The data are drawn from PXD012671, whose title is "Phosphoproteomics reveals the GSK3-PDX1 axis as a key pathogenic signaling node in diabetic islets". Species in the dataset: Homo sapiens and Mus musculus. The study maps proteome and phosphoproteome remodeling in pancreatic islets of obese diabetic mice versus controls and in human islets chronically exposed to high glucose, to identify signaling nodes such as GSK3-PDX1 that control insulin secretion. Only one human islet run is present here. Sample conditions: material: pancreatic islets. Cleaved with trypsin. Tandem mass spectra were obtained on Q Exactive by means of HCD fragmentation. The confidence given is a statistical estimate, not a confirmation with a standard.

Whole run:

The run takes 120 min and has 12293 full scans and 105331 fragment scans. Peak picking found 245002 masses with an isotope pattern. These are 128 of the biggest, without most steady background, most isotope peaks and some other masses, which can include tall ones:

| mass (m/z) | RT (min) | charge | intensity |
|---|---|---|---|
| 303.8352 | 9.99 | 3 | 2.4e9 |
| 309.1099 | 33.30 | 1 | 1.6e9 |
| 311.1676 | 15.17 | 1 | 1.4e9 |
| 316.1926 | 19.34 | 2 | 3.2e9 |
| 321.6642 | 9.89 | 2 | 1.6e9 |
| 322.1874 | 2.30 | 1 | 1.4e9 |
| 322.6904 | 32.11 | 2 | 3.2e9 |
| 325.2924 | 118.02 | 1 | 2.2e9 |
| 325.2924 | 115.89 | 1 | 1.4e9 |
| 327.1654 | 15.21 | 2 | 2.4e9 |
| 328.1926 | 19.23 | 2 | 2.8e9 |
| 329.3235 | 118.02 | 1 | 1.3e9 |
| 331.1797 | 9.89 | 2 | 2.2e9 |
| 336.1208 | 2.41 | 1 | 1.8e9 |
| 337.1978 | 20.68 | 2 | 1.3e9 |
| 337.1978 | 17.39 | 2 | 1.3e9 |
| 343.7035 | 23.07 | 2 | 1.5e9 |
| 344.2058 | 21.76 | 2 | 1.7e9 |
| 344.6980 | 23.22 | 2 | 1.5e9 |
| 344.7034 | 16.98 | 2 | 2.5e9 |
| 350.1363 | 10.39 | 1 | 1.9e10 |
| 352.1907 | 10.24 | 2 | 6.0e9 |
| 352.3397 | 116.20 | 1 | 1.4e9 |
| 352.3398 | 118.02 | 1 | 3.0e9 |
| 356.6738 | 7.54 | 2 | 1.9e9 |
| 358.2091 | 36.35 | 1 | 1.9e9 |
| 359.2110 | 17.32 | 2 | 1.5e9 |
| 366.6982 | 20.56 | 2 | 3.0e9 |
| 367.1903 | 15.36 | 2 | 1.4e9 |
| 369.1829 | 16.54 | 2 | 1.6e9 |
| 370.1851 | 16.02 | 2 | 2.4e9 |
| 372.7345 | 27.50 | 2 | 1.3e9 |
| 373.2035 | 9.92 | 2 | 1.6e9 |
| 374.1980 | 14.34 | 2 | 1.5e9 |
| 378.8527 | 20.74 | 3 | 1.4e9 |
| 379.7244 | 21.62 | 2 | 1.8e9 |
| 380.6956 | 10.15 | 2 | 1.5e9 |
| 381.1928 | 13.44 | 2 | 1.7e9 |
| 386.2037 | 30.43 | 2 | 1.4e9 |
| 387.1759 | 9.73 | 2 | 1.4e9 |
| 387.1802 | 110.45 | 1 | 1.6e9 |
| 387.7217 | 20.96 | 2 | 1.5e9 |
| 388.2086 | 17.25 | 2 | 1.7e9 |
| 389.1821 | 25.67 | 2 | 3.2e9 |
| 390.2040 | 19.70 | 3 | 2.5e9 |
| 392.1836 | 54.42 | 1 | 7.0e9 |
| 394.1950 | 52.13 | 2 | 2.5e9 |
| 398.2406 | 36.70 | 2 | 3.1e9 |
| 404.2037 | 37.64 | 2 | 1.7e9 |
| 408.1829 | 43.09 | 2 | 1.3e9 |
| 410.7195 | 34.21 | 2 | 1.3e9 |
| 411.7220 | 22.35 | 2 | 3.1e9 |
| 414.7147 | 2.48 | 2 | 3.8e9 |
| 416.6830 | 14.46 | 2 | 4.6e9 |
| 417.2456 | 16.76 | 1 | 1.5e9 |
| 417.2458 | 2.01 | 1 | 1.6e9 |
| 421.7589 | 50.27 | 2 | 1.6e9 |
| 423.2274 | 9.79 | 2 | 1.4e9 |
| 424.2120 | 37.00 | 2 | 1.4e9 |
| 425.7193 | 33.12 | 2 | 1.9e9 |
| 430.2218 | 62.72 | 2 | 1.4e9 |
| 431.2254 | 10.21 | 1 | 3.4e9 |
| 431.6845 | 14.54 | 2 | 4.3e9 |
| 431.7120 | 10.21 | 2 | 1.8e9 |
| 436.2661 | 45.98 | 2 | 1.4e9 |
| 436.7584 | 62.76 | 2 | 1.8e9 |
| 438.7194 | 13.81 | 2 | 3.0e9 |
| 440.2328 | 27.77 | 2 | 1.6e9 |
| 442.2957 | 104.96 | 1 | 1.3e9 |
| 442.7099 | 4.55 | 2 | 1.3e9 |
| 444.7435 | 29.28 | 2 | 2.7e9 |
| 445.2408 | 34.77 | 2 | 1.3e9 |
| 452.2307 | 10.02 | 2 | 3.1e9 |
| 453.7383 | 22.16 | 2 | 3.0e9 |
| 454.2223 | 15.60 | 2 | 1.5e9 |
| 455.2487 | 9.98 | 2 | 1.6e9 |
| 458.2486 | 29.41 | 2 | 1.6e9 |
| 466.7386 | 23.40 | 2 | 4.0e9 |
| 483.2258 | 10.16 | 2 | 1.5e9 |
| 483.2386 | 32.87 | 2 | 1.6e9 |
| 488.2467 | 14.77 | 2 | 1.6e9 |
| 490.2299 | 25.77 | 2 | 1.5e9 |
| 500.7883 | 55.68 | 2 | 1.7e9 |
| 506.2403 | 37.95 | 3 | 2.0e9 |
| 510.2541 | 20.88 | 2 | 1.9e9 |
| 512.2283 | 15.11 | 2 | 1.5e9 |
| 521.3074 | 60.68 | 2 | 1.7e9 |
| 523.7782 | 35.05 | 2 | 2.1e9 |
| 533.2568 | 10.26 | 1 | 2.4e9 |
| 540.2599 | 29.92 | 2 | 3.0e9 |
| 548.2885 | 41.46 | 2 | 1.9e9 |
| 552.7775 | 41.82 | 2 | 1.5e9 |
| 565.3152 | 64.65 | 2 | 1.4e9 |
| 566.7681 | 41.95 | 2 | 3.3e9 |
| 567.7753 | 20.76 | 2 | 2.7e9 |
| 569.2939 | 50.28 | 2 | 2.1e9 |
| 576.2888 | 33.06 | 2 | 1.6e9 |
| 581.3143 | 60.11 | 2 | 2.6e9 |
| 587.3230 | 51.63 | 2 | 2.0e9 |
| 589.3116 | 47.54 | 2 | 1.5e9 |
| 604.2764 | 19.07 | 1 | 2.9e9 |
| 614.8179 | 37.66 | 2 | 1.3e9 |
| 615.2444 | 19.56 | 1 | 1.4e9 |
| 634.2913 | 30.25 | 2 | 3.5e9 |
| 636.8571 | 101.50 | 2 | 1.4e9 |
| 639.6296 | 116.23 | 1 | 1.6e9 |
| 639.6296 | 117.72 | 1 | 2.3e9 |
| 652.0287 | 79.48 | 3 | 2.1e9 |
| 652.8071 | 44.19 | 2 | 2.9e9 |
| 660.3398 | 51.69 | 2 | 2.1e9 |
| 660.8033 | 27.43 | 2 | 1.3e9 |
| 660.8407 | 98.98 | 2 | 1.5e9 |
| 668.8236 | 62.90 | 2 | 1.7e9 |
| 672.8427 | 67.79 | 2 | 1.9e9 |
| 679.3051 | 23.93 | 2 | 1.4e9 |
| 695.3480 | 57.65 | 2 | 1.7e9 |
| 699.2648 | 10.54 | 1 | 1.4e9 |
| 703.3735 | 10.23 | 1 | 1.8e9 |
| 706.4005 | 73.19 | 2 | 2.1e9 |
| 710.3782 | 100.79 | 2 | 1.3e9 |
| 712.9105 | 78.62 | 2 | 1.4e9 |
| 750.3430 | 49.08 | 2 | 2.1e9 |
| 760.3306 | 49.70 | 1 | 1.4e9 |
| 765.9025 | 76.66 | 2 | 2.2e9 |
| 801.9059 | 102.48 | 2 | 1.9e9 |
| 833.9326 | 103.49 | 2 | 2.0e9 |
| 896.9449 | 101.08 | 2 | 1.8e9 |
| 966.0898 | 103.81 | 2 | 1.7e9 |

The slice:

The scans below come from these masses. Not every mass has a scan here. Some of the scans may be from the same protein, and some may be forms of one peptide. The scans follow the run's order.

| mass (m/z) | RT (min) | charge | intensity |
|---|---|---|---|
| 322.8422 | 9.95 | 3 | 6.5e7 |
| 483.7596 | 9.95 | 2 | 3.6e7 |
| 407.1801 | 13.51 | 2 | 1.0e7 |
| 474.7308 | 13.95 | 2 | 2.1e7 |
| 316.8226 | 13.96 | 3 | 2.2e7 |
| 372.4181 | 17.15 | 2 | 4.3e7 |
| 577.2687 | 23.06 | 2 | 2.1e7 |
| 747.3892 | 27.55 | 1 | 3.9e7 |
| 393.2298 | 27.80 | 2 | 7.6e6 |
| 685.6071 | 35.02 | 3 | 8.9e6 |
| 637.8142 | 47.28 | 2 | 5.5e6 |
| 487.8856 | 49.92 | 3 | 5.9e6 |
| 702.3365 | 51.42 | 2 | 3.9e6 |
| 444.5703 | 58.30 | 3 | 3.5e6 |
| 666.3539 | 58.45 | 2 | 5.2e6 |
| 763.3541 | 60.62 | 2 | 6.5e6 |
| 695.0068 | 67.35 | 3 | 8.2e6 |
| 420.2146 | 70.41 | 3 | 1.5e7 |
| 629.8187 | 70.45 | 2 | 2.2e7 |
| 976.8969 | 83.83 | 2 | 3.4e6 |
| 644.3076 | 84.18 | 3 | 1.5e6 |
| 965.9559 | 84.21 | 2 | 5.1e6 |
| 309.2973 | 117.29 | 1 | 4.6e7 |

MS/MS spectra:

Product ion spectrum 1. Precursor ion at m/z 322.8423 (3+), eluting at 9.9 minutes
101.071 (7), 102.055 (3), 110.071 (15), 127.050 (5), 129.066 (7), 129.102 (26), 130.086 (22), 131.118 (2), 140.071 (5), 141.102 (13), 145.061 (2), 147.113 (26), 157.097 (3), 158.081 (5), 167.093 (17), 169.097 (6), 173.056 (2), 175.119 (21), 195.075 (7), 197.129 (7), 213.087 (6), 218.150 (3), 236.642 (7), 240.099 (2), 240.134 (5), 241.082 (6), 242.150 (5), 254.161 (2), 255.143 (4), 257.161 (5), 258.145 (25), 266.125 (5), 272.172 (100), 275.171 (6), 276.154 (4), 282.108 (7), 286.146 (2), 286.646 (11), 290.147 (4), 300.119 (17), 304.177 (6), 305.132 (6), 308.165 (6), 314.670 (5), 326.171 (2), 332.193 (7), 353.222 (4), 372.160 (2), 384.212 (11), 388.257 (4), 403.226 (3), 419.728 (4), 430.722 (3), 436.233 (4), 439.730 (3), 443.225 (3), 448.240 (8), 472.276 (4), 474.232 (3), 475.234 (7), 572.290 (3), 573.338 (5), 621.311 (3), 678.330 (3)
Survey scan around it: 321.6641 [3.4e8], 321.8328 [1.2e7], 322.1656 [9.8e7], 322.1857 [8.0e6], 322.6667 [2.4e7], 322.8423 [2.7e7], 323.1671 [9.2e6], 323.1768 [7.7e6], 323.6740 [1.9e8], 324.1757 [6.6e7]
Fragment matches: 147.113 [y1 +K], 218.150 [y2 +A], 275.171 [y3 +G], 332.193 [y4 +G], 573.338 [y6 +LQ], 384.212 [y7(2+) +H(cam)], 419.728 [y8(2+) +A], 448.240 [y9(2+) +G], 129.066 [b2 +AG], 129.102 [y1-18], 130.086 [y1-17], 257.161 [y3-18], 258.145 [y3-17], 443.225 [y5-17], 439.730 [y9-17(2+)], 101.071 [a2], 436.233 [internal-H(cam)LQ], 110.071 [H immonium]
Rank 1: AGAH(cam)LQGGAK 85%

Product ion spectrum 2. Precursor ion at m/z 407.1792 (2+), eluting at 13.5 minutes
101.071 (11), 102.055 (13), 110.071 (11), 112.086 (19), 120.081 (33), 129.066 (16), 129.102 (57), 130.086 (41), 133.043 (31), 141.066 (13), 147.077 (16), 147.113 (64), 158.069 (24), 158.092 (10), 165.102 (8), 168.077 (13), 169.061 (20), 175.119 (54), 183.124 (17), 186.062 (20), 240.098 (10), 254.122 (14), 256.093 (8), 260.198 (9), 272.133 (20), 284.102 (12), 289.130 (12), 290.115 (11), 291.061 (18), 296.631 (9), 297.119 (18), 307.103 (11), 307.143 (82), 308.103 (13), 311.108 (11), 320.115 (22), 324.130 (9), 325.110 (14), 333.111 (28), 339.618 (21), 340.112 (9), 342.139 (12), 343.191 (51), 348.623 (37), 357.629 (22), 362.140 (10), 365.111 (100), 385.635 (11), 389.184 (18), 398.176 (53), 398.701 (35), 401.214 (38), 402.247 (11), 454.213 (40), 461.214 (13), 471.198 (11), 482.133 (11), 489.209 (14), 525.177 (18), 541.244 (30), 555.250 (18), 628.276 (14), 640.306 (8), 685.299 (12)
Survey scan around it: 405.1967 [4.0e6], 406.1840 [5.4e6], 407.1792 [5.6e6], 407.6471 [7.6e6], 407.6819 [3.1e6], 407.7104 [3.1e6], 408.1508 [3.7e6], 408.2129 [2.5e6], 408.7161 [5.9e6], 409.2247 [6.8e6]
Fragment matches: 147.113 [y1 +K], 307.143 [y2 +C(cam)], 454.213 [y3 +F], 541.244 [y4 +S], 628.276 [y5 +S], 685.299 [y6 +G], 129.102 [y1-18], 130.086 [y1-17], 289.130 [y2-18], 290.115 [y2-17], 168.077 [b2-18], 169.061 [b2-17], 256.093 [b3-17], 342.139 [b4-18], 489.209 [b5-18], 101.071 [a1], 158.092 [a2], 398.176 [precursor-18(2+)], 120.081 [F immonium], 133.043 [C(cam) immonium]
Rank 1: QGSSFC(cam)K 90%

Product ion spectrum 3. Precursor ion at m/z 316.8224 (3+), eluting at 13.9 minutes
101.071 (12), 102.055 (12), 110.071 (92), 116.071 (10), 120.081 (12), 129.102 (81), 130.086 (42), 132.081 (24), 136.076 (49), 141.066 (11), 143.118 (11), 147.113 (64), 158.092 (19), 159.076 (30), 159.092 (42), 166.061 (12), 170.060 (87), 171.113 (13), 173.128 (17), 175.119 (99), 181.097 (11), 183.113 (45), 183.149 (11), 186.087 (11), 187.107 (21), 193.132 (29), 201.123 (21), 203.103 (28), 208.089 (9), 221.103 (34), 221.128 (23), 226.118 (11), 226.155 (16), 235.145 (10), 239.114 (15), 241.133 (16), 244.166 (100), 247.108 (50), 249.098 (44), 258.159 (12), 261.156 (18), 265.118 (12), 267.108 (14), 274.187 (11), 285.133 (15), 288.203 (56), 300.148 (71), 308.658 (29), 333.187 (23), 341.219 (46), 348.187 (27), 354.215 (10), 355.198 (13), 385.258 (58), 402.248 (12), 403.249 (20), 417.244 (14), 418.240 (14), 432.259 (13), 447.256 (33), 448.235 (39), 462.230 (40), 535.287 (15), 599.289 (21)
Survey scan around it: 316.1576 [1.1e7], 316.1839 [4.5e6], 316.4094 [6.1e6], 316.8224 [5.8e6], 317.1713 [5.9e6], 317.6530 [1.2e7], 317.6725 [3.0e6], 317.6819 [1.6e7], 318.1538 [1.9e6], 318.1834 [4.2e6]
Fragment matches: 175.119 [y1 +R], 333.187 [y3 +AS], 462.230 [y4 +E], 599.289 [y5 +H], 300.148 [y5(2+)], 203.103 [b2 +TT], 158.092 [y1-17], 102.055 [E immonium], 110.071 [H immonium], 120.081 [F immonium]
Rank 1: TTFHEASR 99%

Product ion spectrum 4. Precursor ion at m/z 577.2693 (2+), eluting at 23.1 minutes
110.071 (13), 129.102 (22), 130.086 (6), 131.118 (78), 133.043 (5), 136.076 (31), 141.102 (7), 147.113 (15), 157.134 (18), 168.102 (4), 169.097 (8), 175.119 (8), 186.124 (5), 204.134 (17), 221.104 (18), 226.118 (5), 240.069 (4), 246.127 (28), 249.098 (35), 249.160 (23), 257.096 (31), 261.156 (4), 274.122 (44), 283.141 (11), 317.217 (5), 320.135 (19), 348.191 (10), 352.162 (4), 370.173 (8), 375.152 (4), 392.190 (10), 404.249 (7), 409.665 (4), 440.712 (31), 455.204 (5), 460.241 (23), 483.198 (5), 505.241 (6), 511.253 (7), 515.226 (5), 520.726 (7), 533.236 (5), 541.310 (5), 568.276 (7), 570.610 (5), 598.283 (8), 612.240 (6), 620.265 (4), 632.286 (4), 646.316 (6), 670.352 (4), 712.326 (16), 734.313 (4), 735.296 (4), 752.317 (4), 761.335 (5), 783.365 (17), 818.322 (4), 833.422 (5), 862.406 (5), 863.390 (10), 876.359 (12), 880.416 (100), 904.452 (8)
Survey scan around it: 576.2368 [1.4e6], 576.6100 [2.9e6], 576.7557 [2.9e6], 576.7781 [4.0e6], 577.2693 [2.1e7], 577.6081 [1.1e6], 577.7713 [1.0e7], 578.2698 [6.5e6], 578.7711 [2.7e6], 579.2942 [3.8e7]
Fragment matches: 147.113 [y1 +K], 261.156 [y2 +N], 348.191 [y3 +S], 511.253 [y4 +Y], 598.283 [y5 +S], 712.326 [y6 +N], 783.365 [y7 +A], 392.190 [y7(2+)], 880.416 [y8 +P], 440.712 [y8(2+)], 520.726 [y9(2+) +C(cam)], 274.122 [b2 +LC(cam)], 129.102 [y1-18], 130.086 [y1-17], 862.406 [y8-18], 863.390 [y8-17], 876.359 [b8-17], 246.127 [a2], 141.102 [internal-PA-28], 169.097 [internal-PA], 283.141 [internal-PAN], 370.173 [internal-PANS], 533.236 [internal-PANSY], 620.265 [internal-PANSYS], 133.043 [C(cam) immonium], 136.076 [Y immonium]
Rank 1: LC(cam)PANSYSNK 99%

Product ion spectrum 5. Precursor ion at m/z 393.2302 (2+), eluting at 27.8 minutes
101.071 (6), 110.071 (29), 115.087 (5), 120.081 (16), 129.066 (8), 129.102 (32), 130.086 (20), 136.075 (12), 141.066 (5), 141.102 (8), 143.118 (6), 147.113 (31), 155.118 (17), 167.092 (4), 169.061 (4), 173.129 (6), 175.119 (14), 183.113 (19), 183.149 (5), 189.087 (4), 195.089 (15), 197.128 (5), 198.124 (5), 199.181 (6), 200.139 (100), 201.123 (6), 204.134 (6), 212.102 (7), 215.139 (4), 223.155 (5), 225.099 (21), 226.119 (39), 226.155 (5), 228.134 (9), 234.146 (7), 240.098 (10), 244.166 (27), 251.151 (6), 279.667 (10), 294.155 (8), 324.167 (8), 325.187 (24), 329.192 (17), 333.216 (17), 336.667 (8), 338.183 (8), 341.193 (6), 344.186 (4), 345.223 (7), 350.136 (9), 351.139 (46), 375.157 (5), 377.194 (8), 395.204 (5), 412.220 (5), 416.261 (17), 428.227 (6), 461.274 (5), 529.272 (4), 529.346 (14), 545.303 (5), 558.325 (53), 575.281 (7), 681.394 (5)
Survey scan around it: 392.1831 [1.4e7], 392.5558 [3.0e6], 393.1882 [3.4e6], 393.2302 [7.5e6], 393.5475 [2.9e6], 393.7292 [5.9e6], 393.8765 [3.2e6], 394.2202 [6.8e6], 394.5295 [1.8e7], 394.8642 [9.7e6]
Fragment matches: 147.113 [y1 +K], 234.146 [y2 +S], 333.216 [y3 +V], 461.274 [y4 +Q], 558.325 [y5 +P], 279.667 [y5(2+)], 228.134 [b2 +NL], 325.187 [b3 +P], 129.102 [y1-18], 130.086 [y1-17], 200.139 [a2], 412.220 [internal-PQVS], 101.071 [Q immonium]
Rank 1: NLPQVSK 40%; NIPQVSK 40%; NLPKADK 15%

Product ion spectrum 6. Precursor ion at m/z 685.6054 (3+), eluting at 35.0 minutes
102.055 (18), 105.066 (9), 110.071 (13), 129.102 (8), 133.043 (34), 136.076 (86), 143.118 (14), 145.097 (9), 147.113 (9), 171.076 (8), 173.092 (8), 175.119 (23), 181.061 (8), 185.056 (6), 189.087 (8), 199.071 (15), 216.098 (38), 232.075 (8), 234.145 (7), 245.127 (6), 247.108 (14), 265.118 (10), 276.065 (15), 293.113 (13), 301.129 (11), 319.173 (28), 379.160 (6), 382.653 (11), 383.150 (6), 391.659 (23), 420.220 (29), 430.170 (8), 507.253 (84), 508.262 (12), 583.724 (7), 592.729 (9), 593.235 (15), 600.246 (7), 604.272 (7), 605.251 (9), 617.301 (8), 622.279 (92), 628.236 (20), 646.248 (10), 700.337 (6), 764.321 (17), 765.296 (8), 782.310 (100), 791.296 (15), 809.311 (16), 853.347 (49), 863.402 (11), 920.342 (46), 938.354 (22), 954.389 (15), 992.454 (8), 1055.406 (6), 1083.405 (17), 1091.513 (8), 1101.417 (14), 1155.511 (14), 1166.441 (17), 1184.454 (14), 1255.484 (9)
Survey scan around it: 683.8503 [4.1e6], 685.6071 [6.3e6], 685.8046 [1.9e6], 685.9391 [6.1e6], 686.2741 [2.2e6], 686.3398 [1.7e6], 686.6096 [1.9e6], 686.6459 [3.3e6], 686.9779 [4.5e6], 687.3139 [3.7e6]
Fragment matches: 175.119 [y1 +R], 319.173 [y3 +GS], 420.220 [y4 +T], 507.253 [y5 +S], 622.279 [y6 +D], 782.310 [y7 +C(cam)], 391.659 [y7(2+)], 853.347 [y8 +A], 954.389 [y9 +T], 646.248 [b5], 809.311 [b6 +Y], 938.354 [b7 +E], 1101.417 [b8 +Y], 245.127 [y2-17], 604.272 [y6-18], 605.251 [y6-17], 382.653 [y7-18(2+)], 383.150 [y7-17(2+)], 199.071 [b2-18], 628.236 [b5-18], 791.296 [b6-18], 920.342 [b7-18], 1083.405 [b8-18], 1184.454 [b9-18], 592.729 [b9-18(2+)], 1255.484 [b10-18], 102.055 [a1], 189.087 [a2], 145.097 [internal-TA-28], 173.092 [internal-TA], 232.075 [internal-AC(cam)], 247.108 [internal-YT-18], 265.118 [internal-YT], 276.065 [internal-C(cam)D], 293.113 [internal-EY], 301.129 [internal-YH], 430.170 [internal-EYH], 593.235 [internal-EYHY], 110.071 [H immonium], 133.043 [C(cam) immonium], 136.076 [Y immonium]
Rank 1: ESEYHYEYTAC(cam)DSTGSR 99%
Probable second peptide in the scan: SQYEVM(ox)AEQNR, 2+, precursor 685.80. Ions: 216.098 [b2], 379.160 [b3], 617.301 [y5], 863.402 [y7], 992.454 [y8], 1155.511 [y9]

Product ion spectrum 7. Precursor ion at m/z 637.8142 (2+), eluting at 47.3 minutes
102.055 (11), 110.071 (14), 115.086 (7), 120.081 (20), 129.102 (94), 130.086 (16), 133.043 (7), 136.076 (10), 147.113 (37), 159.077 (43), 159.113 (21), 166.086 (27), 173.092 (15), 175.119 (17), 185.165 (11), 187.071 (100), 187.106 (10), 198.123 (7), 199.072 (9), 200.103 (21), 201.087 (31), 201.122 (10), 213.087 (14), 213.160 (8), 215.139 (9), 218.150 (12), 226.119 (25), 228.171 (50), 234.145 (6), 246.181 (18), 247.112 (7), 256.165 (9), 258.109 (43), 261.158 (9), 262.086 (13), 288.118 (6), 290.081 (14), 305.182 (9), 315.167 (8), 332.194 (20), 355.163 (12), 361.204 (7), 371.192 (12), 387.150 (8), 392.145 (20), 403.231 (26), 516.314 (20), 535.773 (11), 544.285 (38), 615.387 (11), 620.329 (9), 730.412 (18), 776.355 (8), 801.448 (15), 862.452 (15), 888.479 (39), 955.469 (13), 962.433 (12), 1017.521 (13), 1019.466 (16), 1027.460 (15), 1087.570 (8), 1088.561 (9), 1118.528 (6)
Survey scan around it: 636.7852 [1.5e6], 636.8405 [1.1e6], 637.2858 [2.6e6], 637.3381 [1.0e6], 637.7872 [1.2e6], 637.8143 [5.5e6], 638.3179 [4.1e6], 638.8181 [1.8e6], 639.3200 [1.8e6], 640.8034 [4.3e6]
Fragment matches: 147.113 [y1 +K], 234.145 [y2 +S], 305.182 [y3 +A], 1019.466 [y9], 1118.528 [y10 +V], 256.165 [b2 +(cam)-VV], 371.192 [b3 +D], 130.086 [y1-17], 955.469 [y9-64], 129.102 [a1], 228.171 [a2], 110.071 [H immonium]
Rank 1: (cam)-VVDLM(ox)AHMASK 50%; (cam)-VVDLMAHM(ox)ASK 20%

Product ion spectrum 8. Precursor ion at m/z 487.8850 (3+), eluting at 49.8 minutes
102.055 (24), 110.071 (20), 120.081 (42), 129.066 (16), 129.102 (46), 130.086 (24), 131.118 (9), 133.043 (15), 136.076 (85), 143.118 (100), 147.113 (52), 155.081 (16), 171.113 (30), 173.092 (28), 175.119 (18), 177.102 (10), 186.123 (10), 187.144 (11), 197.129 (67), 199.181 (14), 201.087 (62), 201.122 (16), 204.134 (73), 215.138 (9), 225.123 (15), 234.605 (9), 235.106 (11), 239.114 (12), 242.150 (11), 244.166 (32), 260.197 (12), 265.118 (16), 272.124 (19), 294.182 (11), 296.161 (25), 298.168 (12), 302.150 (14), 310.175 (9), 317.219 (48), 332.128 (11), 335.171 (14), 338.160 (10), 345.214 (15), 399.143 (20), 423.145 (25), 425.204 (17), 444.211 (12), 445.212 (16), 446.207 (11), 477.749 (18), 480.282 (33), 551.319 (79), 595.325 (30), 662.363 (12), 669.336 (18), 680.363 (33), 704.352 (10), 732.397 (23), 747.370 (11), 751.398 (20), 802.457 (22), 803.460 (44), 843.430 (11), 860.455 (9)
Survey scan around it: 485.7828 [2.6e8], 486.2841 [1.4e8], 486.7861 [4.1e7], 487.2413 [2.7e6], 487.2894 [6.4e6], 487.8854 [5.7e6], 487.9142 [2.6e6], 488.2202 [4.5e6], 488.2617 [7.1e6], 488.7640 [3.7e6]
Fragment matches: 147.113 [y1 +K], 294.182 [y2 +F], 595.325 [y5 +PGF], 298.168 [y5(2+)], 239.114 [b2 +TH], 399.143 [b3 +C(cam)], 129.102 [y1-18], 130.086 [y1-17], 110.071 [H immonium], 120.081 [F immonium], 133.043 [C(cam) immonium]
Rank 1: THC(cam)PPC(cam)NPGFFK 90%

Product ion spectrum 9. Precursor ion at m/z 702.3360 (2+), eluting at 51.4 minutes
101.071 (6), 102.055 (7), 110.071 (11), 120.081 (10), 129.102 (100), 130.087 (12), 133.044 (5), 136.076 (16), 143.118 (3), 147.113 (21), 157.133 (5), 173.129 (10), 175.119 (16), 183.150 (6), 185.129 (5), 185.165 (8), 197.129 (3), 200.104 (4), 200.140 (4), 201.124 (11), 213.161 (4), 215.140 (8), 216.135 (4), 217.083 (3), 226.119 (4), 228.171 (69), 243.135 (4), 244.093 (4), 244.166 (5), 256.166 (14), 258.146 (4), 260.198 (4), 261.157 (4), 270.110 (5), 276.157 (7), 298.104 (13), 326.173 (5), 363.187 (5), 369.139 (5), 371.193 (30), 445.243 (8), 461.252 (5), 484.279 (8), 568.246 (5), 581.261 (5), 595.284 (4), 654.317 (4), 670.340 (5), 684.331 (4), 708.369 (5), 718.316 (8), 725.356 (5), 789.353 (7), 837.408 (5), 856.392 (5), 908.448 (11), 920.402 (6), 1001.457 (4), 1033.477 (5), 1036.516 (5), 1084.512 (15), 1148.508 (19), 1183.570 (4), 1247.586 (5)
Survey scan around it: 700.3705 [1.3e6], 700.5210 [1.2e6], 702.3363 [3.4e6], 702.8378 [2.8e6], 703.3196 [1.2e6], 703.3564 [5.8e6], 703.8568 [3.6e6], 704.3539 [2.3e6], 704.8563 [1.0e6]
Fragment matches: 276.157 [y2 +KE], 363.187 [y3 +S], 581.261 [y5 +M(ox)A], 718.316 [y6 +H], 789.353 [y7 +A], 920.402 [y8 +M], 1033.477 [y9 +L], 1148.508 [y10 +D], 1247.586 [y11 +V], 256.166 [b2 +(cam)-VV], 371.193 [b3 +D], 484.279 [b4 +L], 258.146 [y2-18], 654.317 [y6-64], 725.356 [y7-64], 1084.512 [y10-64], 129.102 [a1], 228.171 [a2], 670.340 [precursor-64(2+)], 216.135 [internal-SK], 102.055 [E immonium], 110.071 [H immonium]
Rank 1: (cam)-VVDLMAHM(ox)ASKE 85%

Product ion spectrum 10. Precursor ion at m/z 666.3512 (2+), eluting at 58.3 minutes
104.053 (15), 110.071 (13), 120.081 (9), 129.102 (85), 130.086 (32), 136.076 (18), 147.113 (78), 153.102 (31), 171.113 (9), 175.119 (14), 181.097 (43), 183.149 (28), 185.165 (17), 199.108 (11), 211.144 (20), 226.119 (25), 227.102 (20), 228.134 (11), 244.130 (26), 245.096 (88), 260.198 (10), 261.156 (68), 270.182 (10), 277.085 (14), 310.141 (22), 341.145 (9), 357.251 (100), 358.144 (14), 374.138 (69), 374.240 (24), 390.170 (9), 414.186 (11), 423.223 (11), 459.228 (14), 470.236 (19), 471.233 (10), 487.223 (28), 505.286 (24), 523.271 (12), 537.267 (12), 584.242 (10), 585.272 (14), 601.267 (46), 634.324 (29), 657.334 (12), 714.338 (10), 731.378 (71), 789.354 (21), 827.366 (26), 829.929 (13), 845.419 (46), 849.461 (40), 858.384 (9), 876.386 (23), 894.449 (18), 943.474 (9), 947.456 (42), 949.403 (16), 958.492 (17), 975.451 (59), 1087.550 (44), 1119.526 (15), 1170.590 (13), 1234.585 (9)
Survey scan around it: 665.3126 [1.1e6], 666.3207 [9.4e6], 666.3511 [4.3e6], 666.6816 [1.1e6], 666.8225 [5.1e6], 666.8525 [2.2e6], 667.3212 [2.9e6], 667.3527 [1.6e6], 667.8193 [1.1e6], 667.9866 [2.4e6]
Fragment matches: 147.113 [y1 +K], 260.198 [y2 +L], 357.251 [y3 +P], 470.236 [b4], 789.354 [b7 +GFD], 876.386 [b8 +S], 975.451 [b9 +V], 129.102 [y1-18], 130.086 [y1-17], 423.223 [y8-17(2+)], 947.456 [a9], 120.081 [F immonium]
Rank 1: RTPDGFDSVPLK 99%

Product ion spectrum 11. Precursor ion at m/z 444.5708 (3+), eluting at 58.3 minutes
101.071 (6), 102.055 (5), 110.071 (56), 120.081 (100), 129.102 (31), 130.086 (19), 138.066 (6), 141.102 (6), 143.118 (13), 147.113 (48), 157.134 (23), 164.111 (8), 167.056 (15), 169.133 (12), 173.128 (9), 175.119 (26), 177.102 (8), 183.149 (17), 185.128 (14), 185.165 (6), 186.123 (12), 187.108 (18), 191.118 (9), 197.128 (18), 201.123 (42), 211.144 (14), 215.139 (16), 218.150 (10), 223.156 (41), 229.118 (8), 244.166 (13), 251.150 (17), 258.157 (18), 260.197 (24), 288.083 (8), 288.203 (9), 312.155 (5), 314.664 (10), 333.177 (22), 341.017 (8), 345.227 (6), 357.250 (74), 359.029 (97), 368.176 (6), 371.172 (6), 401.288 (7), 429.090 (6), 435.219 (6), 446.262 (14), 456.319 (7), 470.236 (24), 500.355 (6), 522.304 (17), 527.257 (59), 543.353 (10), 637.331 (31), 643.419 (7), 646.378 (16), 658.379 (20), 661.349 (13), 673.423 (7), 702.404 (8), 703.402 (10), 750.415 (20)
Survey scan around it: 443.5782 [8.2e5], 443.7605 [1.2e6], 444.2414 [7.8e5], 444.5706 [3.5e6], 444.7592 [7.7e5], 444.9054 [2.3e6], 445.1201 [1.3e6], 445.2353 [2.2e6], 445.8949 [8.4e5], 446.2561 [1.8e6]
The same neutral mass as scan 10, in a different charge state and at about the same time. The peaks in common include that scan's b4, y1, y2 and y3.
Fragment matches: 147.113 [y1 +K], 260.197 [y2 +L], 357.250 [y3 +P], 456.319 [y4 +V], 543.353 [y5 +S], 658.379 [y6 +D], 258.157 [b2 +RT], 470.236 [b4 +PD], 527.257 [b5 +G], 129.102 [y1-18], 130.086 [y1-17], 120.081 [F immonium]
Rank 1: RTPDGFDSVPLK 99%

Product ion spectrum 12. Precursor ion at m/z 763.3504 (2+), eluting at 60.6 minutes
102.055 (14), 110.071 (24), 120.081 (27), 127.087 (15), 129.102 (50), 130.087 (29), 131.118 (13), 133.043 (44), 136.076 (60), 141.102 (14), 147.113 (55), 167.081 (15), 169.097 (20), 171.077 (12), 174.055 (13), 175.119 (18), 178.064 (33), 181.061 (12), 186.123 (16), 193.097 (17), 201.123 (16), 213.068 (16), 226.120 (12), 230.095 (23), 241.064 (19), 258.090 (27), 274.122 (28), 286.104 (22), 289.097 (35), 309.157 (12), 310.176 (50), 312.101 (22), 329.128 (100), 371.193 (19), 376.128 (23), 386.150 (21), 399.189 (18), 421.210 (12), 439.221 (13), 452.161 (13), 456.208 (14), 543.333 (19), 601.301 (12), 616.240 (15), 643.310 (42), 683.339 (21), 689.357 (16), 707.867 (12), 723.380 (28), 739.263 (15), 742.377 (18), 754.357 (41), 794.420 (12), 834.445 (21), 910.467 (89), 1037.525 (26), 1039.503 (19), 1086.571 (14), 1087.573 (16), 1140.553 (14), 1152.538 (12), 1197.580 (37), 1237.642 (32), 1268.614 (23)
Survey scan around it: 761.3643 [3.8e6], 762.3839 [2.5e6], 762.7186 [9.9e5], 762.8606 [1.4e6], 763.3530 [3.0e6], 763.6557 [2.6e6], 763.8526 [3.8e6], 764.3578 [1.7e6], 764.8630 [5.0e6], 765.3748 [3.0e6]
Fragment matches: 147.113 [y1 +K], 310.176 [y2 +Y], 439.221 [y3 +E], 643.310 [y5 +GF], 742.377 [y6 +V], 910.467 [y8 +PA], 1039.503 [y9 +E], 1140.553 [y10 +T], 1197.580 [y11 +G], 1268.614 [y12 +A], 683.339 [y13(2+) +P], 258.090 [b2 +C(cam)P], 329.128 [b3 +A], 386.150 [b4 +G], 616.240 [b6 +TE], 129.102 [y1-18], 130.087 [y1-17], 421.210 [y3-18], 133.043 [a1], 230.095 [a2], 141.102 [internal-PA-28], 169.097 [internal-PA], 226.120 [internal-PAG], 399.189 [internal-TEPA], 456.208 [internal-PAGTE], 601.301 [internal-PAVGFE], 102.055 [E immonium], 120.081 [F immonium], 136.076 [Y immonium]
Rank 1: C(cam)PAGTEPAVGFEYK 99%

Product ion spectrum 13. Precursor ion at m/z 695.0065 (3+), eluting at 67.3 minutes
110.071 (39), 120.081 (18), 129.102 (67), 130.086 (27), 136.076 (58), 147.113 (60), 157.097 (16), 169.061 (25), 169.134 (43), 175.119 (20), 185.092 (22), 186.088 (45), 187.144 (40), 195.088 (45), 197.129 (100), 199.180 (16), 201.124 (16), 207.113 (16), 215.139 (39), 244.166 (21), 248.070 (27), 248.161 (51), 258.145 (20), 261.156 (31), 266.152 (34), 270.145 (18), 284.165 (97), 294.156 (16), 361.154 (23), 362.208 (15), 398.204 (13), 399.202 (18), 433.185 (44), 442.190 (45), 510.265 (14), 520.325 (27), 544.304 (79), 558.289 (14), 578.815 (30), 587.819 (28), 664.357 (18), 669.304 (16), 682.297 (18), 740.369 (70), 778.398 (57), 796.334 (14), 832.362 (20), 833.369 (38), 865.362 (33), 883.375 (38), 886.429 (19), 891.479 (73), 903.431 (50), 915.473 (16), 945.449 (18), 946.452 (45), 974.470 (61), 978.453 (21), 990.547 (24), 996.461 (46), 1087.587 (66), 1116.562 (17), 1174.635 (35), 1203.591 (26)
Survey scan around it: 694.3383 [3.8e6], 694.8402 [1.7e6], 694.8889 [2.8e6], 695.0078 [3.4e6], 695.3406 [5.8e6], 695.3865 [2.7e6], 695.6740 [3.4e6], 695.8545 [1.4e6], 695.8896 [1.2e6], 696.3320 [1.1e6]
Fragment matches: 147.113 [y1 +K], 399.202 [y3 +DH], 740.369 [y7], 903.431 [y8 +Y], 974.470 [y9 +A], 195.088 [b2 +GH], 294.156 [b3 +V], 682.297 [b6 +EC(cam)V], 796.334 [b7 +N], 883.375 [b8 +S], 442.190 [b8(2+)], 996.461 [b9 +L], 129.102 [y1-18], 130.086 [y1-17], 886.429 [y16-18(2+)], 865.362 [b8-18], 433.185 [b8-18(2+)], 978.453 [b9-18], 110.071 [H immonium], 136.076 [Y immonium]
Rank 1: GHVEC(cam)VNSLIAYGGNIDHK 99%
Probable second peptide in the scan: LTSPVINTSLDTK, 2+, precursor 694.89. Ions: 215.139 [b2], 248.161 [y2], 778.398 [y7], 891.479 [y8], 990.547 [y9], 1174.635 [y11]

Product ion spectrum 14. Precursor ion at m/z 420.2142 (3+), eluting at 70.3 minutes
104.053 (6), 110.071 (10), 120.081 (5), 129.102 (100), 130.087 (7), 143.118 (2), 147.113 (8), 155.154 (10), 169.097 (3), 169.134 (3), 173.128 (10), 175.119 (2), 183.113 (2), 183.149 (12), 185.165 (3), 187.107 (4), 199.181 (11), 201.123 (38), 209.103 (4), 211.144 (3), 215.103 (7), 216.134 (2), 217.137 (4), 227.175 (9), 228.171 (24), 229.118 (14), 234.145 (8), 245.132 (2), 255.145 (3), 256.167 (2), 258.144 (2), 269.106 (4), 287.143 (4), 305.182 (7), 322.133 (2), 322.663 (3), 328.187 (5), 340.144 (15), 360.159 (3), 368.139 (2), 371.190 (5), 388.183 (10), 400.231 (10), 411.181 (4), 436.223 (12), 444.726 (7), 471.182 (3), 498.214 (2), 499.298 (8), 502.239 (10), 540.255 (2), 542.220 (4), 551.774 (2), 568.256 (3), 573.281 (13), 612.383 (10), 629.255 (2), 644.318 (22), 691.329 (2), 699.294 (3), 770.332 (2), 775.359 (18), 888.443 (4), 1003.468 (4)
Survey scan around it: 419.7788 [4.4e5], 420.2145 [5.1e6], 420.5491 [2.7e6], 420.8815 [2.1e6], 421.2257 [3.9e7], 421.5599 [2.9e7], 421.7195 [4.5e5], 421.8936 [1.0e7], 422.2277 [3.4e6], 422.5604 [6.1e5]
Relative to scan 9, the neutral mass is about 145.04 Da lighter. The peaks in common include that scan's b2 and b3. Shifted by that mass: scan 9's y5 to 436.223 (y4 here), y6 to 573.281 (y5 here), y7 to 644.318 (y6 here), y8 to 775.359 (y7 here), y9 to 888.443 (y8 here).
Fragment matches: 147.113 [y1 +K], 234.145 [y2 +S], 305.182 [y3 +A], 436.223 [y4 +M], 573.281 [y5 +H], 287.143 [y5(2+)], 644.318 [y6 +A], 322.663 [y6(2+)], 775.359 [y7 +M], 388.183 [y7(2+)], 888.443 [y8 +L], 444.726 [y8(2+)], 1003.468 [y9 +D], 502.239 [y9(2+)], 551.774 [y10(2+) +V], 256.167 [b2 +(cam)-VV], 371.190 [b3 +D], 130.087 [y1-17], 216.134 [y2-18], 129.102 [a1], 228.171 [a2], 187.107 [internal-VD-28], 201.123 [internal-DL-28], 209.103 [internal-AH], 215.103 [internal-VD], 217.137 [internal-LM-28], 229.118 [internal-DL], 245.132 [internal-LM], 269.106 [internal-HM], 328.187 [internal-VDL], 340.144 [internal-MAH], 360.159 [internal-DLM], 411.181 [internal-AHMA], 471.182 [internal-MAHM], 104.053 [M immonium], 110.071 [H immonium]
Rank 1: (cam)-VVDLMAHMASK 85%

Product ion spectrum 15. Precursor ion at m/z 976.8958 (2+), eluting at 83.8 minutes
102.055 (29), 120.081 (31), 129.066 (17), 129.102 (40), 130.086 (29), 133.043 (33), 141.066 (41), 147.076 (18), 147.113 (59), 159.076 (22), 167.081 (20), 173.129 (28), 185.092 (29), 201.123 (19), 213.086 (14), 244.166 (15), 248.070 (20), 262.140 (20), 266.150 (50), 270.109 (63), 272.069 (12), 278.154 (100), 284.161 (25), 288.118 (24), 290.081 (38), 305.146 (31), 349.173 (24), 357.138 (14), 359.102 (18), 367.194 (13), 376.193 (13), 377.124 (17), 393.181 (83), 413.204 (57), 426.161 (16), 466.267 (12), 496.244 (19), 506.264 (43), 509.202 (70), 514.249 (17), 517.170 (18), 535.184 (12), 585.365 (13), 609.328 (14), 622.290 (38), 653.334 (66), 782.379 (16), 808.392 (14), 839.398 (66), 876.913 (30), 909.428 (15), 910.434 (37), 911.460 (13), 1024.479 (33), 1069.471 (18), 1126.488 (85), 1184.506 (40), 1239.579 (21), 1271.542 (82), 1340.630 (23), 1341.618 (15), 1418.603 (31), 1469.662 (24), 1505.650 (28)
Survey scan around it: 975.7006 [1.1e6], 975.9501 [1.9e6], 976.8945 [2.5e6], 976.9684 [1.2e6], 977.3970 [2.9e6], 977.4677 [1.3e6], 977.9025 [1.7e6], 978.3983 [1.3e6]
Fragment matches: 147.113 [y1 +K], 278.154 [y2 +M], 393.181 [y3 +D], 506.264 [y4 +L], 653.334 [y5 +F], 782.379 [y6 +E], 839.398 [y7 +G], 910.434 [y8 +A], 1024.479 [y9 +N], 1184.506 [y10 +C(cam)], 1271.542 [y11 +S], 1418.603 [y12 +F], 1505.650 [y13 +S], 159.076 [b2 +GT], 288.118 [b3 +E], 535.184 [b5 +C(cam)S], 129.102 [y1-18], 130.086 [y1-17], 141.066 [b2-18], 270.109 [b3-18], 517.170 [b5-18], 129.066 [internal-AG], 248.070 [internal-C(cam)S], 272.069 [internal-EC(cam)-18], 290.081 [internal-EC(cam)], 102.055 [E immonium], 120.081 [F immonium], 133.043 [C(cam) immonium]
Rank 1: GTEC(cam)SFSC(cam)NAGEFLDMK 99%
Probable second peptide in the scan: SLPSVETLGC(cam)TSVIC(cam)SDK, 2+, precursor 976.97. Ions: 201.123 [b2], 262.140 [y2], 349.173 [y3], 509.202 [y4], 622.290 [y5], 808.392 [y7], 1069.471 [y9], 1126.488 [y10], 1239.579 [y11], 1469.662 [y13]

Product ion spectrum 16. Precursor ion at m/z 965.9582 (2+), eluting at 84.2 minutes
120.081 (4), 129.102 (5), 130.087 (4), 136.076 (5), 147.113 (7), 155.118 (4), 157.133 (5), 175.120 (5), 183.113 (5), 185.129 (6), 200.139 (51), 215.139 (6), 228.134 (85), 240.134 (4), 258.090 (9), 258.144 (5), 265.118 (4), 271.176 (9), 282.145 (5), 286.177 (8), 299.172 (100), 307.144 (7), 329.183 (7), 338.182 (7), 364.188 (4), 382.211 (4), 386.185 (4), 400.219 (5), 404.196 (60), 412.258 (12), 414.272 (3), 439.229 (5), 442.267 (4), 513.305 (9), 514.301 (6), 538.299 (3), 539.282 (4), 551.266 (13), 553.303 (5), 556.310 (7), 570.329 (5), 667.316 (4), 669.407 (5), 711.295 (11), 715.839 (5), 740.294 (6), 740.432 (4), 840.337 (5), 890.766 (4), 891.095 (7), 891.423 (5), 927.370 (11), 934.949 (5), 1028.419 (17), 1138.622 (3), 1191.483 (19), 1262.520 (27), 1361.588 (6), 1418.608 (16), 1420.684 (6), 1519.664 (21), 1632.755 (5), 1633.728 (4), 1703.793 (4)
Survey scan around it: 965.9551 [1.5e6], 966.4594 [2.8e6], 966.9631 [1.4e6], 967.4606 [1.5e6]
Fragment matches: 147.113 [y1 +K], 307.144 [y2 +C(cam)], 404.196 [y3 +P], 551.266 [y4 +F], 711.295 [y5 +C(cam)], 840.337 [y6 +E], 927.370 [y7 +S], 1028.419 [y8 +T], 1191.483 [y9 +Y], 1262.520 [y10 +A], 1361.588 [y11 +V], 1418.608 [y12 +G], 1519.664 [y13 +T], 1632.755 [y14 +I], 1703.793 [y15 +A], 228.134 [b2 +NI], 299.172 [b3 +A], 412.258 [b4 +I], 513.305 [b5 +T], 570.329 [b6 +G], 740.432 [b8 +VA], 129.102 [y1-18], 130.087 [y1-17], 386.185 [y3-18], 282.145 [b3-17], 553.303 [b6-17], 200.139 [a2], 271.176 [a3], 157.133 [internal-IA-28], 185.129 [internal-IA], 215.139 [internal-IT], 240.134 [internal-TGV-18], 258.090 [internal-PC(cam)], 258.144 [internal-TGV], 265.118 [internal-YT], 286.177 [internal-AIT], 329.183 [internal-TGVA], 120.081 [F immonium], 136.076 [Y immonium]
Rank 1: NIAITGVAYTSEC(cam)FPC(cam)K 99%

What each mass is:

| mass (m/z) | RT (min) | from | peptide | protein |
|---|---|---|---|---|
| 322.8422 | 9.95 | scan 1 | AGAH(cam)LQGGAK | GAPDH |
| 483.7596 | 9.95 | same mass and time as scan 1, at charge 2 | AGAH(cam)LQGGAK | GAPDH |
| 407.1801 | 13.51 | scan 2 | QGSSFC(cam)K | ELAPOR1 |
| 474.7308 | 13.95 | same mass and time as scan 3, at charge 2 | TTFHEASR | ELAPOR1 |
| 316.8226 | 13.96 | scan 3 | TTFHEASR | ELAPOR1 |
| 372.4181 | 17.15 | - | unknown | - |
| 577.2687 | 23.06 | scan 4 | LC(cam)PANSYSNK | ELAPOR1 |
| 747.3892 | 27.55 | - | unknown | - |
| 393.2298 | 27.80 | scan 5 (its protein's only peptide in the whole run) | NLPQVSK (only a guess) | LINC02912 (or a close relative), if the peptide is right (rests on one peptide) |
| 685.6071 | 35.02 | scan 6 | ESEYHYEYTAC(cam)DSTGSR | ELAPOR1 |
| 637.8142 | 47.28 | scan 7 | (cam)-VVDLM(ox)AHMASK (uncertain) | GAPDH, if the peptide is right |
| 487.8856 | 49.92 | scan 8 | THC(cam)PPC(cam)NPGFFK | ELAPOR1 |
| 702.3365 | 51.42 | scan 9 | (cam)-VVDLMAHM(ox)ASKE | GAPDH |
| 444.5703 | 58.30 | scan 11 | RTPDGFDSVPLK | ELAPOR1 |
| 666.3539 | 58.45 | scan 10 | RTPDGFDSVPLK | ELAPOR1 |
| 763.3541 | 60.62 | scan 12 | C(cam)PAGTEPAVGFEYK | ELAPOR1 |
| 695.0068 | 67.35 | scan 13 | GHVEC(cam)VNSLIAYGGNIDHK | ASB9 |
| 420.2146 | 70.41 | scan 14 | (cam)-VVDLMAHMASK | GAPDH |
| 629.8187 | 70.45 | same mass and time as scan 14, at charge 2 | (cam)-VVDLMAHMASK | GAPDH |
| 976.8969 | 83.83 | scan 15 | GTEC(cam)SFSC(cam)NAGEFLDMK | ELAPOR1 |
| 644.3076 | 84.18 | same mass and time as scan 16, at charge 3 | NIAITGVAYTSEC(cam)FPC(cam)K | ELAPOR1 |
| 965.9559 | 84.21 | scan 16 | NIAITGVAYTSEC(cam)FPC(cam)K | ELAPOR1 |
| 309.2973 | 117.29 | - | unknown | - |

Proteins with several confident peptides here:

- Scans 1, 9 and 14: 3 peptides of Glyceraldehyde-3-phosphate dehydrogenase (GAPDH, P04406). These scans cover residues 108-117 and 324-335 of its 335 residues. Scan 7 may belong here too.
- Scans 2, 3, 4, 6, 8, 10, 11, 12, 15 and 16: 9 peptides of Endosome/lysosome-associated apoptosis and autophagy regulator 1 (ELAPOR1, Q6UXG2). These scans cover residues 51-67, 88-104, 263-279, 287-303, 377-388, 411-424, 556-563 and 992-1003 of its 1013 residues.